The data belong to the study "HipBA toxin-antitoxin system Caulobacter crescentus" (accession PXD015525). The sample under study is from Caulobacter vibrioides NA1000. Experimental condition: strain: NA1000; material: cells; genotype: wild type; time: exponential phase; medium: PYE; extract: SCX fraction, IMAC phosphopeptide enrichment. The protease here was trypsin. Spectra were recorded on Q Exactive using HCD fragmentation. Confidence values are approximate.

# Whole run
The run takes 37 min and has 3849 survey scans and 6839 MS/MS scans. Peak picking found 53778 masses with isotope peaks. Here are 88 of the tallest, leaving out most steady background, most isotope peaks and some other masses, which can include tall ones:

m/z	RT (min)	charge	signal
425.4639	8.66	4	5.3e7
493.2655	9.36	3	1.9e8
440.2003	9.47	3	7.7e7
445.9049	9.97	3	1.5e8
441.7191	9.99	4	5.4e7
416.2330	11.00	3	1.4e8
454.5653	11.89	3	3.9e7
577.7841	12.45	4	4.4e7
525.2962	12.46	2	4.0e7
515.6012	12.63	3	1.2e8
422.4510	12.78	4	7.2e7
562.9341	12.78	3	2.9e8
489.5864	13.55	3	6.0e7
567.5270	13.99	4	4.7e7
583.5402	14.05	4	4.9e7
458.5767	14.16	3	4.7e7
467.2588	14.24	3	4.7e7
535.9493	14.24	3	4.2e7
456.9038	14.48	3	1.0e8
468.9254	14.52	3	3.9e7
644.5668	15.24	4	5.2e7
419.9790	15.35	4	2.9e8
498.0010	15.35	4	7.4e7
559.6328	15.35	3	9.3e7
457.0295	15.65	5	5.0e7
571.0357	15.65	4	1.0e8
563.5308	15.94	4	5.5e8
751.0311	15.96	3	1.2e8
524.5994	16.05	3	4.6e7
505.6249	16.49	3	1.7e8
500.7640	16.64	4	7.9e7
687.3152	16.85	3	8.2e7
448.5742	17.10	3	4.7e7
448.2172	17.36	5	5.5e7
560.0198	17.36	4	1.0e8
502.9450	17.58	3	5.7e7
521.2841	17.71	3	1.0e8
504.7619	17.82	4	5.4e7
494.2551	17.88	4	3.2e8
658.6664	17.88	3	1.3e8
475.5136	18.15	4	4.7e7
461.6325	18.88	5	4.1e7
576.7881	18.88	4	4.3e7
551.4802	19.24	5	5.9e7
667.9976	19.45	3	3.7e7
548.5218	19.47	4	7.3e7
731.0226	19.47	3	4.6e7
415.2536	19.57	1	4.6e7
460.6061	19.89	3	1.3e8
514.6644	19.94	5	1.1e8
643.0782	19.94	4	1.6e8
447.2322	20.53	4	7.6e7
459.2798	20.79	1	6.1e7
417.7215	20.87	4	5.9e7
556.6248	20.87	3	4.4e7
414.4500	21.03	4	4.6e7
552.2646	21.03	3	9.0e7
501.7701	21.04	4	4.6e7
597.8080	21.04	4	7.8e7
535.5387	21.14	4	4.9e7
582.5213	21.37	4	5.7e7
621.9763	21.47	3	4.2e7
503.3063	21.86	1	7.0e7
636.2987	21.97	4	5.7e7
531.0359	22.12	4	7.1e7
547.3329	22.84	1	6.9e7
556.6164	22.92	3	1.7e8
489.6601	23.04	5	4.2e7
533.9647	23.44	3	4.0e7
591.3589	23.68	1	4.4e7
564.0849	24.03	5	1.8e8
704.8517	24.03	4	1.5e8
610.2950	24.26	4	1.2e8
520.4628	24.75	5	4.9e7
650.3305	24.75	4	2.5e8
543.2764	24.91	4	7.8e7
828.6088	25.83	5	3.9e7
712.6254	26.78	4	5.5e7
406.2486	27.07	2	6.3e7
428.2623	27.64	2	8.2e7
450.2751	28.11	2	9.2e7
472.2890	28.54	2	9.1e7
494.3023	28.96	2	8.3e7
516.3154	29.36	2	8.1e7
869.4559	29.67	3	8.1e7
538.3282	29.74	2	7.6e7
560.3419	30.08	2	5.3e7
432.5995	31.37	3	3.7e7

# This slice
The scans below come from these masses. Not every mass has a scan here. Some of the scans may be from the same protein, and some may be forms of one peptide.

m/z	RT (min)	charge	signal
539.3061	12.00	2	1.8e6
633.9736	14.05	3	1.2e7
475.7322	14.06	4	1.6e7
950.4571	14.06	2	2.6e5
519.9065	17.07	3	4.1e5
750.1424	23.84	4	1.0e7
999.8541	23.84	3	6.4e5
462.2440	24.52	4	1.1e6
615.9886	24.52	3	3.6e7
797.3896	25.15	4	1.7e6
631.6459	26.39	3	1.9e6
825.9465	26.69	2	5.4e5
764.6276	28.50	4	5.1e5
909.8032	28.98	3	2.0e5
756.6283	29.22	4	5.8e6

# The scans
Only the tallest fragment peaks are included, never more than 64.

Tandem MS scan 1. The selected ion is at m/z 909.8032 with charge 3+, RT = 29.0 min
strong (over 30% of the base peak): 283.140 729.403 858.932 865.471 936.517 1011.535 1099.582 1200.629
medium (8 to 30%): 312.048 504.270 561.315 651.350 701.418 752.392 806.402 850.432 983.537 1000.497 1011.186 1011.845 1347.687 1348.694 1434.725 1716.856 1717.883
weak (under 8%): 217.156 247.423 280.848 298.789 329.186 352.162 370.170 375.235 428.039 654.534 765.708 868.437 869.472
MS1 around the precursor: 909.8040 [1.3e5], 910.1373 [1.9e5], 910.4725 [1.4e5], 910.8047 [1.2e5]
Sequences that fit:
* YRVAAPAPGQPGQSFTYALTFESLR	0.99
Protein: ABC transporter, periplasmic component (CCNA_02275, A0A0H3C9E9)
Marked peaks: internal PGQ = 283.14 | internal PGQS = 370.17 | y3 = 375.24 | y4 = 504.27 | b5 = 561.32 | y5 = 651.35 | b7 = 729.40 | y6 = 752.39 | b16-NH3^2+ = 806.40 | y15-NH3^2+ = 850.43 | y15^2+ = 858.93 | y7 = 865.47 | y8 = 936.52 | a10 = 983.54 | b10 = 1011.54 | y9 = 1099.58 | y10 = 1200.63 | y11 = 1347.69 | y12 = 1434.73 | y15 = 1716.86

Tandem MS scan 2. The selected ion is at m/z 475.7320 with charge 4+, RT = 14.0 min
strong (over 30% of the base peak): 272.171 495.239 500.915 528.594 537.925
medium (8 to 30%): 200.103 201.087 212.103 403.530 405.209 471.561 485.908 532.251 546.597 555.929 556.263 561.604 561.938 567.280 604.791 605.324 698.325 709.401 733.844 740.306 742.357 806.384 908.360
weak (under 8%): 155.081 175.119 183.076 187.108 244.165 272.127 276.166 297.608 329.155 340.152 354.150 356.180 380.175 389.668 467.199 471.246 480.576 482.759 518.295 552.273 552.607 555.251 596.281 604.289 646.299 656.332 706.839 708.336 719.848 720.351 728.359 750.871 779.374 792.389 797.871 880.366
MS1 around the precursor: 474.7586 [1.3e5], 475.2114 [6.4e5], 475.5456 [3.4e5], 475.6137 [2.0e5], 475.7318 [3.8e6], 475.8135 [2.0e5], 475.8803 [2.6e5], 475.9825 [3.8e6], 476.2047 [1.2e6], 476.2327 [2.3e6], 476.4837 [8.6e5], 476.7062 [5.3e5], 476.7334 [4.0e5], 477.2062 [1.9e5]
Sequences that fit:
* GDRPERPREDFGAQAQA	0.99
Protein: Small ribosomal subunit protein bS6 (rpsF, B8GVN6)
Marked peaks: y2-H2O = 200.10 | y2-NH3 = 201.09 | y3-NH3 = 272.13 | b3 = 329.16 | b6^2+ = 356.18 | b10^3+ = 403.53 | b12^3+ = 471.56 | b8^2+ = 482.76 | b13^3+ = 495.24 | b14^3+ = 537.93 | b5 = 555.25 | b15^3+ = 561.60 | b15^3+ isotope = 561.94 | b10-NH3^2+ = 596.28 | b16^3+ = 604.29 | b10^2+ = 604.79 | b12-NH3^2+ = 698.33 | b12^2+ = 706.84 | b13-NH3^2+ = 733.84 | b13^2+ = 742.36 | b14-NH3^2+ = 797.87 | b14^2+ = 806.38

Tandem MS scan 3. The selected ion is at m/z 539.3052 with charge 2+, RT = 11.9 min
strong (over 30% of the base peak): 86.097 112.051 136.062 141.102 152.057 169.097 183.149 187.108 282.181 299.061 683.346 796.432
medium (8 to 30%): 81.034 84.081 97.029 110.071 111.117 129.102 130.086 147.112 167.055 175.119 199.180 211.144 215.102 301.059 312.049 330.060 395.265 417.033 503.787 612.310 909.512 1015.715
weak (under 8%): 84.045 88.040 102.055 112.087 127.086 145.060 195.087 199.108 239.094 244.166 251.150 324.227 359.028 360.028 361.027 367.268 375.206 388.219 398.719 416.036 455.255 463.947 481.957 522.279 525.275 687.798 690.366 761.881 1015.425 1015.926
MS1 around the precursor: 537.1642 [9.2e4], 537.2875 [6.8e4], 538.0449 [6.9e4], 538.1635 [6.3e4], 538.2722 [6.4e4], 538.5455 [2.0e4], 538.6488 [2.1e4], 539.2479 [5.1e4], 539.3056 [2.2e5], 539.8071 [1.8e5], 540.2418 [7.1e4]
Sequences that fit:
* APIIASHSGPK	0.99
Protein: Microsomal dipeptidase (CCNA_02832, A0A0H3CAT8)
Marked peaks: Imm-K-NH3 = 84.08 | Imm-L/I = 86.10 | Imm-H = 110.07 | y1-H2O = 129.10 | y1-NH3 = 130.09 | a2 = 141.10 | y1 = 147.11 | b2 = 169.10 | y2 = 244.17 | b3 = 282.18 | internal PII = 324.23 | a4 = 367.27 | y4 = 388.22 | b4 = 395.27 | y8^2+ = 398.72 | y10^2+ = 503.79 | y5 = 525.28 | y6 = 612.31 | y7 = 683.35 | y8 = 796.43 | y9 = 909.51

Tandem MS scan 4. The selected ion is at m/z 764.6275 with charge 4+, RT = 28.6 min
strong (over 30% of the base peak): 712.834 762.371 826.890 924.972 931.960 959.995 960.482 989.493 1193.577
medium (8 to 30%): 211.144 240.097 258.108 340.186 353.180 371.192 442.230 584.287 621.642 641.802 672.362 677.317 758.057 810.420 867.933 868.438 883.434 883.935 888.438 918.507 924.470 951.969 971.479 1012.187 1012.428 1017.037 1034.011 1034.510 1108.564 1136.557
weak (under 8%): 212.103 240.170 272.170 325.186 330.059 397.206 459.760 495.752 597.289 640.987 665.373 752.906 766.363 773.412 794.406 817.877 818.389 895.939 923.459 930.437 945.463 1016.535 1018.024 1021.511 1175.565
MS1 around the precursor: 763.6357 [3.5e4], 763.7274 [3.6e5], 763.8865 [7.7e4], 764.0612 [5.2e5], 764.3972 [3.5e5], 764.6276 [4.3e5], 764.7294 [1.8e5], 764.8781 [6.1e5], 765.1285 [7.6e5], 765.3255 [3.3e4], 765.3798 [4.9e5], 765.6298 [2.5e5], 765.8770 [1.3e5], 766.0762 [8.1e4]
Sequences that fit:
* TATRIETDTFGPIEVAADRYW[Dioxidation]GAQAQR	0.75
Protein: Fumarate hydratase class II (fumC, Q9A6I5), if the peptide is right
Marked peaks: internal PI = 211.14 | internal AAD = 258.11 | b5^2+ = 272.17 | internal PIE = 340.19 | internal EVAA = 371.19 | internal GPIE = 397.21 | y9^2+ = 584.29 | b11^2+ = 597.29 | y16^3+ = 621.64 | y10^2+ = 641.80 | b6 = 672.36 | y11^2+ = 677.32 | y12^2+ = 712.83 | y13^2+ = 762.37 | b7 = 773.41 | y14-H2O^2+ = 817.88 | y14-NH3^2+ = 818.39 | y14^2+ = 826.89 | y15^2+ = 883.43 | y15^2+ isotope = 883.94 | b8 = 888.44 | y16-NH3^2+ = 923.46 | y16^2+ = 931.96 | y17-NH3^2+ = 951.97 | y17^2+ = 960.48 | b9-H2O = 971.48 | b9 = 989.49 | y18^2+ = 1034.01 | y18^2+ isotope = 1034.51 | a10 = 1108.56 | b10 = 1136.56 | b11-H2O = 1175.57 | b11 = 1193.58

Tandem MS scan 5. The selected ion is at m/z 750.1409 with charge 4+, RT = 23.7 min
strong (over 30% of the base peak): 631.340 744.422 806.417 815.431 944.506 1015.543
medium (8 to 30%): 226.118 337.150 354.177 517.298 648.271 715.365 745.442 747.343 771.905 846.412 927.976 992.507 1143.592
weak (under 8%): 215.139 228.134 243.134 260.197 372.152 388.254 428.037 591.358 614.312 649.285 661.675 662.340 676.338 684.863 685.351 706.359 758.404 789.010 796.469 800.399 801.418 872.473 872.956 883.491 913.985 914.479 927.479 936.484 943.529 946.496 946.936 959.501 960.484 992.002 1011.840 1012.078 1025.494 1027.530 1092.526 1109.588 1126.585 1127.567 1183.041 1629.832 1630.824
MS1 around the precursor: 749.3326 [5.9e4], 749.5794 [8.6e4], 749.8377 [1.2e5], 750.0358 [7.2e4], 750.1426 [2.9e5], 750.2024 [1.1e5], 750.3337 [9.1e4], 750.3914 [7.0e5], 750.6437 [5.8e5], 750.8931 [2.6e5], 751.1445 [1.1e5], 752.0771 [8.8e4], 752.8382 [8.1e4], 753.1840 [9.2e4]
Sequences that fit:
* AFYEHVVIARQDISPQQAEALNEQLK	0.99
Protein: Small ribosomal subunit protein bS6 (rpsF, B8GVN6)
Marked peaks: internal PQ = 226.12 | internal LN = 228.13 | y2 = 260.20 | a3 = 354.18 | internal NEQ = 372.15 | y3 = 388.25 | y4 = 517.30 | y5-NH3 = 614.31 | y5 = 631.34 | b5 = 648.27 | b17^3+ = 661.68 | y12-NH3^2+ = 676.34 | y12^2+ = 684.86 | b18^3+ = 685.35 | b12-H2O^2+ = 706.36 | b12^2+ = 715.37 | y6 = 744.42 | b6 = 747.34 | b13^2+ = 771.91 | b14-H2O^2+ = 806.42 | b14^2+ = 815.43 | b7 = 846.41 | y8-NH3 = 927.48 | b16^2+ = 927.98 | y8 = 944.51 | b8 = 959.50 | b17^2+ = 992.00 | b17^2+ isotope = 992.51 | y9 = 1015.54 | b18^2+ = 1027.53 | y10-NH3 = 1126.59 | b20^2+ = 1127.57 | y10 = 1143.59 | b14 = 1629.83 | b14 isotope = 1630.82

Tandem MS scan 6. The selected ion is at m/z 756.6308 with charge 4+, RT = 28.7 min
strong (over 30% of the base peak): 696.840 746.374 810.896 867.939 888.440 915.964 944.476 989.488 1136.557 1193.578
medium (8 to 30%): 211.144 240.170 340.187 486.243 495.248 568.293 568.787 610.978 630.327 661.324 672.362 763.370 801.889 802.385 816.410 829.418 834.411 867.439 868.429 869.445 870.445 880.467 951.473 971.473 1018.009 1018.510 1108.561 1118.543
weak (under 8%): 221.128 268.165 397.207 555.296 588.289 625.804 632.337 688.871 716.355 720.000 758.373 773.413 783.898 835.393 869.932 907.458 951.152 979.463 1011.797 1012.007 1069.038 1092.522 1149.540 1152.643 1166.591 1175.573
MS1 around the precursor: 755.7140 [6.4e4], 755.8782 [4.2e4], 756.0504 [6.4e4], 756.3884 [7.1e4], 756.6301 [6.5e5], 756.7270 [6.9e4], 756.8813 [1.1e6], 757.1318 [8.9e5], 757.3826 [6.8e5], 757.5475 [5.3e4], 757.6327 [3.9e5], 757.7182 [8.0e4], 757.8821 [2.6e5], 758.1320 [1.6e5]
Sequences that fit:
* TATRIETDTFGPIEVAADRYWGAQAQR	0.99
Protein: Fumarate hydratase class II (fumC, Q9A6I5)
Marked peaks: internal PI = 211.14 | internal GPI = 268.17 | internal PIE = 340.19 | internal GPIE = 397.21 | b9-H2O^2+ = 486.24 | b9^2+ = 495.25 | y9^2+ = 568.29 | b10^2+ = 568.79 | b11-H2O^2+ = 588.29 | y16^3+ = 610.98 | y10^2+ = 625.80 | y6 = 630.33 | y11^2+ = 661.32 | b6 = 672.36 | y12^2+ = 696.84 | y13^2+ = 746.37 | b14-NH3^2+ = 758.37 | b7 = 773.41 | y14-H2O^2+ = 801.89 | y14-NH3^2+ = 802.39 | y14^2+ = 810.90 | y7 = 816.41 | y15^2+ = 867.44 | y15^2+ isotope = 867.94 | b8 = 888.44 | y16-NH3^2+ = 907.46 | y16^2+ = 915.96 | y17^2+ = 944.48 | b9-H2O = 971.47 | b9 = 989.49 | y18^2+ = 1018.01 | y18^2+ isotope = 1018.51 | a10 = 1108.56 | b10-H2O = 1118.54 | b10 = 1136.56 | b11-H2O = 1175.57 | b11 = 1193.58

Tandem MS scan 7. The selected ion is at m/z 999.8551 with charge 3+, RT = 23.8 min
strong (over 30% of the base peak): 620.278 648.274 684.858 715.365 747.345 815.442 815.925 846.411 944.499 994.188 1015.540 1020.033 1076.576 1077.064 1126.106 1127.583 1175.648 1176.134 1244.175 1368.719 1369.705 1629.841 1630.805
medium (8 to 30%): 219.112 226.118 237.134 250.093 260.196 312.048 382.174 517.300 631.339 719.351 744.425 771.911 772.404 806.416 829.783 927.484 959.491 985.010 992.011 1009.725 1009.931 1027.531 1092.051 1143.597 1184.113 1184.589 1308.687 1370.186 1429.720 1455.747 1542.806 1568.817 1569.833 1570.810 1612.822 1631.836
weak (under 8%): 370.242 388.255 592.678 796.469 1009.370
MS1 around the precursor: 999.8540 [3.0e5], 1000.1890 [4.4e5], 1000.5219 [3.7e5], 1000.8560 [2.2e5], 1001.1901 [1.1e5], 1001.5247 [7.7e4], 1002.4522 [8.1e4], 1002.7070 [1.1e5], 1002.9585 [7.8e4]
The same neutral mass as scan 5, in a different charge state and at about the same time. The peaks in common include that scan's y3, y4, y5, y6, y8, y9, y10 and y12^2+.
Sequences that fit:
* AFYEHVVIARQDISPQQAEALNEQLK	0.99
Protein: Small ribosomal subunit protein bS6 (rpsF, B8GVN6)
Marked peaks: b2 = 219.11 | internal PQ = 226.12 | internal HV = 237.13 | y2 = 260.20 | y3-H2O = 370.24 | b3 = 382.17 | y3 = 388.26 | y4 = 517.30 | a5 = 620.28 | y5 = 631.34 | b5 = 648.27 | y12^2+ = 684.86 | b12^2+ = 715.37 | a6 = 719.35 | y6 = 744.43 | b6 = 747.35 | b13^2+ = 771.91 | b14-H2O^2+ = 806.42 | b7 = 846.41 | y8-NH3 = 927.48 | y8 = 944.50 | b8 = 959.49 | b17^2+ = 992.01 | p-NH3^3+ = 994.19 | y9 = 1015.54 | y18^2+ = 1020.03 | b18^2+ = 1027.53 | y19^2+ = 1076.58 | b19^2+ = 1092.05 | y20^2+ = 1126.11 | b20^2+ = 1127.58 | y10 = 1143.60 | y21^2+ = 1175.65 | b21^2+ = 1184.11 | y22^2+ = 1244.18 | y23^2+ = 1308.69 | y12 = 1368.72 | b24^2+ = 1369.71 | b12 = 1429.72 | y13 = 1455.75 | b13 = 1542.81 | y14 = 1568.82 | b14-NH3 = 1612.82 | b14 = 1629.84

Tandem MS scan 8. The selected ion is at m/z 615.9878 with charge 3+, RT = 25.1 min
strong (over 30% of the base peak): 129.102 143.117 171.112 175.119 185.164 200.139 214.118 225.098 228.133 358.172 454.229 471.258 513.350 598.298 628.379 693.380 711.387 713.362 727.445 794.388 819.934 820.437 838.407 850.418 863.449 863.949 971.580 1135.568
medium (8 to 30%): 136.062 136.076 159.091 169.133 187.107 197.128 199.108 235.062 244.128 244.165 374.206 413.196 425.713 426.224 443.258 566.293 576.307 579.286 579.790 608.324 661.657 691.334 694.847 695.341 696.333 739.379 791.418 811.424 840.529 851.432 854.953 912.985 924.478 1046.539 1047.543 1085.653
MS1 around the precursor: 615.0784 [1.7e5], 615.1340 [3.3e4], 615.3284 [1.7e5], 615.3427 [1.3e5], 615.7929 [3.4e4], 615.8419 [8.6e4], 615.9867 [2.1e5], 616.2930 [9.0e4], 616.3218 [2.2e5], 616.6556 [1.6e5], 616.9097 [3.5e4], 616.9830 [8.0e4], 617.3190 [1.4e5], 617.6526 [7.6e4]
Sequences that fit:
* HSPYLLPTVFDASDRK	0.99
Protein: ABC transporter, periplasmic component (CCNA_02275, A0A0H3C9E9)
Marked peaks: y1-H2O = 129.10 | Imm-Y = 136.08 | b2 = 225.10 | y5 = 576.31 | b5 = 598.30 | y6 = 691.33 | b6-H2O = 693.38 | b6 = 711.39 | y14^2+ = 811.42 | y7 = 838.41 | b15^2+ = 850.42 | y15^2+ = 854.95 | y10 = 1135.57

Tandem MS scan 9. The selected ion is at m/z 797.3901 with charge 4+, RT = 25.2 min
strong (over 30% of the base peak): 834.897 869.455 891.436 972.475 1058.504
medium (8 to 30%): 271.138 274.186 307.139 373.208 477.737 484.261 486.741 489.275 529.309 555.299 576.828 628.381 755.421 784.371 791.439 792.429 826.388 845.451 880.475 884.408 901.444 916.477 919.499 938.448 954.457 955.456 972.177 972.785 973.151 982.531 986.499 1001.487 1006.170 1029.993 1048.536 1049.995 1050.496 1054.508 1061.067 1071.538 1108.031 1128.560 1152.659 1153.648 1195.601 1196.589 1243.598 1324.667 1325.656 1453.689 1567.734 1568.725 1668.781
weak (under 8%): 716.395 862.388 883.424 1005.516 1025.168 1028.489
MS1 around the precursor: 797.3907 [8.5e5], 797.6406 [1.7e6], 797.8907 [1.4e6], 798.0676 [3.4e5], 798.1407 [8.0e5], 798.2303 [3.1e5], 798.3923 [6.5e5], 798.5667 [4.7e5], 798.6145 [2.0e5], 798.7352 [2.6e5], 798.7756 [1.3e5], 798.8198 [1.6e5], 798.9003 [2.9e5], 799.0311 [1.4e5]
Sequences that fit:
* NGTTLREEAVGGGYLTNEEFEQYVRPEK	0.99
Protein: Fumarate hydratase class II (fumC, Q9A6I5)
Marked peaks: internal VGGG = 271.14 | y3 = 373.21 | b9-H2O^2+ = 477.74 | b9^2+ = 486.74 | y4 = 529.31 | y5 = 628.38 | y12^2+ = 784.37 | y6 = 791.44 | y13-NH3^2+ = 826.39 | y13^2+ = 834.90 | b8-H2O = 883.42 | b8-NH3 = 884.41 | y14^2+ = 891.44 | b8 = 901.44 | y7 = 919.50 | y24^3+ = 938.45 | b9-H2O = 954.46 | b9-NH3 = 955.46 | b9 = 972.48 | y16^2+ = 1001.49 | y17^2+ = 1029.99 | y8 = 1048.54 | y18-NH3^2+ = 1050.00 | y18-NH3^2+ isotope = 1050.50 | b10-NH3 = 1054.51 | y18^2+ = 1058.50 | b10 = 1071.54 | y19^2+ = 1108.03 | b11 = 1128.56 | y9 = 1195.60 | y10 = 1324.67 | y11 = 1453.69 | y12 = 1567.73 | y12 isotope = 1568.73 | y13 = 1668.78

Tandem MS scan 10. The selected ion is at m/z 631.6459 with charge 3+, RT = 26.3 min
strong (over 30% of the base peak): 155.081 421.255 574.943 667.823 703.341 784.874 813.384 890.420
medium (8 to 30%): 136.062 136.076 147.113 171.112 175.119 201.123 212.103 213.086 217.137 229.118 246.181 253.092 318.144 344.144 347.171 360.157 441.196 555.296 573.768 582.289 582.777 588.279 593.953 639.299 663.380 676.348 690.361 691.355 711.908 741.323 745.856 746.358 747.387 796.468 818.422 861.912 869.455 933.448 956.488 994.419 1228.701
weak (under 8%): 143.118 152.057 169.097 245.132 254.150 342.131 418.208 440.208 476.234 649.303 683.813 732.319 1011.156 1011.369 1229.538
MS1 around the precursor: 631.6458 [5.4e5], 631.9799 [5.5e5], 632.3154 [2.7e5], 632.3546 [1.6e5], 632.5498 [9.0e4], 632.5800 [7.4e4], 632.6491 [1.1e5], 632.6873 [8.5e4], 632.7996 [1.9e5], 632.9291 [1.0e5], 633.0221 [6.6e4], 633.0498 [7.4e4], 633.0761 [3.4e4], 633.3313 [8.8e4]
Sequences that fit:
* IGPGYAGNWMRPGDFVR	0.99
Protein: DegP/HtrA-family serine protease (CCNA_01341, A0A0H3C696)
Marked peaks: Imm-Y = 136.08 | a2 = 143.12 | internal GP = 155.08 | b2 = 171.11 | y1 = 175.12 | internal GPG = 212.10 | internal PGY = 318.14 | y3 = 421.26 | y15^3+ = 574.94 | y9^2+ = 582.29 | y16^3+ = 593.95 | y11^2+ = 667.82 | y6 = 690.36 | y12^2+ = 703.34 | y13^2+ = 784.87 | y14^2+ = 813.38 | y15^2+ = 861.91 | y16^2+ = 890.42

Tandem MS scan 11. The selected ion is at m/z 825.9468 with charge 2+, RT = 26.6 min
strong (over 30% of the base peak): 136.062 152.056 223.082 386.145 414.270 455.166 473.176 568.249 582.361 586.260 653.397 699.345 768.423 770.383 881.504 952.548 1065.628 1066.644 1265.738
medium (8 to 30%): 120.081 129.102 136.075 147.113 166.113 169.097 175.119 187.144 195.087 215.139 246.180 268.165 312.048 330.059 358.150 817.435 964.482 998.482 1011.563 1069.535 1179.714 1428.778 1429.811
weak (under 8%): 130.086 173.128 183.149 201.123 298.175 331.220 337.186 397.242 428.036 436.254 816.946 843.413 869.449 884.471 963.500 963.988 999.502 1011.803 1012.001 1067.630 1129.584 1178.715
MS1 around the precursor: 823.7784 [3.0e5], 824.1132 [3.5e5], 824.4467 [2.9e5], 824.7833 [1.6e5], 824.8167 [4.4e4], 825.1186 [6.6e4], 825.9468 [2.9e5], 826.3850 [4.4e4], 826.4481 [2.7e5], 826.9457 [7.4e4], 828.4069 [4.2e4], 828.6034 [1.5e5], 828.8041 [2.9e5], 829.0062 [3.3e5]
Sequences that fit:
* [Formyl]-GHYSLLAIDAPAPAVK	0.90
Protein: Small ribosomal subunit protein bS6 (rpsF, B8GVN6)
Marked peaks: y1-H2O = 129.10 | y1-NH3 = 130.09 | Imm-Y = 136.08 | y1 = 147.11 | internal AP = 169.10 | internal SL-CO = 173.13 | a2 = 195.09 | internal SL = 201.12 | b2 = 223.08 | y2 = 246.18 | internal PAV = 268.17 | internal APAP = 337.19 | a3 = 358.15 | b3 = 386.15 | y4-NH3 = 397.24 | y4 = 414.27 | internal PAPAV = 436.25 | b4-H2O = 455.17 | b4 = 473.18 | b5-H2O = 568.25 | y6 = 582.36 | b5 = 586.26 | y7 = 653.40 | b6 = 699.35 | y8 = 768.42 | b7 = 770.38 | p-H2O^2+ = 816.95 | p-NH3^2+ = 817.44 | y9 = 881.50 | y10 = 952.55 | y11 = 1065.63 | b10 = 1069.54 | y12 = 1178.72 | y13 = 1265.74

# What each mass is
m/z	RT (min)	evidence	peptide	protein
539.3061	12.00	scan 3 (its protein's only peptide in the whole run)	APIIASHSGPK	Microsomal dipeptidase (A0A0H3CAT8) (rests on one peptide)
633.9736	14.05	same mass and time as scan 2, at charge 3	GDRPERPREDFGAQAQA	rpsF
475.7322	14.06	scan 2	GDRPERPREDFGAQAQA	rpsF
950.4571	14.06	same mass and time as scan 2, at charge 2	GDRPERPREDFGAQAQA	rpsF
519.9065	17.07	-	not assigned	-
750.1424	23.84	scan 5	AFYEHVVIARQDISPQQAEALNEQLK	rpsF
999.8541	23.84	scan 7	AFYEHVVIARQDISPQQAEALNEQLK	rpsF
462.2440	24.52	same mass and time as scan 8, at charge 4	HSPYLLPTVFDASDRK	ABC transporter, periplasmic component (A0A0H3C9E9)
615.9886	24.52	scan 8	HSPYLLPTVFDASDRK	ABC transporter, periplasmic component (A0A0H3C9E9)
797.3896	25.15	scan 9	NGTTLREEAVGGGYLTNEEFEQYVRPEK	fumC
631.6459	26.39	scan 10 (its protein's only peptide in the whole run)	IGPGYAGNWMRPGDFVR	DegP/HtrA-family serine protease (A0A0H3C696) (rests on one peptide)
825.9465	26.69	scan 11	[Formyl]-GHYSLLAIDAPAPAVK	rpsF
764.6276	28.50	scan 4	TATRIETDTFGPIEVAADRYW[Dioxidation]GAQAQR (uncertain)	fumC, if the peptide is right
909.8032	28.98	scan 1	YRVAAPAPGQPGQSFTYALTFESLR	ABC transporter, periplasmic component (A0A0H3C9E9)
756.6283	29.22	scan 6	TATRIETDTFGPIEVAADRYWGAQAQR	fumC

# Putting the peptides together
- Scans 1 and 8: 2 peptides of ABC transporter, periplasmic component (CCNA_02275, A0A0H3C9E9). These scans cover residues 26-41 and 237-261 of its 261 residues.
- Scans 2, 5, 7 and 11: 3 peptides of Small ribosomal subunit protein bS6 (rpsF, B8GVN6). These scans cover residues 2-27, 58-73 and 110-126 of its 126 residues.
- Scans 6 and 9: 2 peptides of Fumarate hydratase class II (fumC, Q9A6I5). These scans cover residues 2-28 and 431-458 of its 463 residues. Scan 4 may belong here too.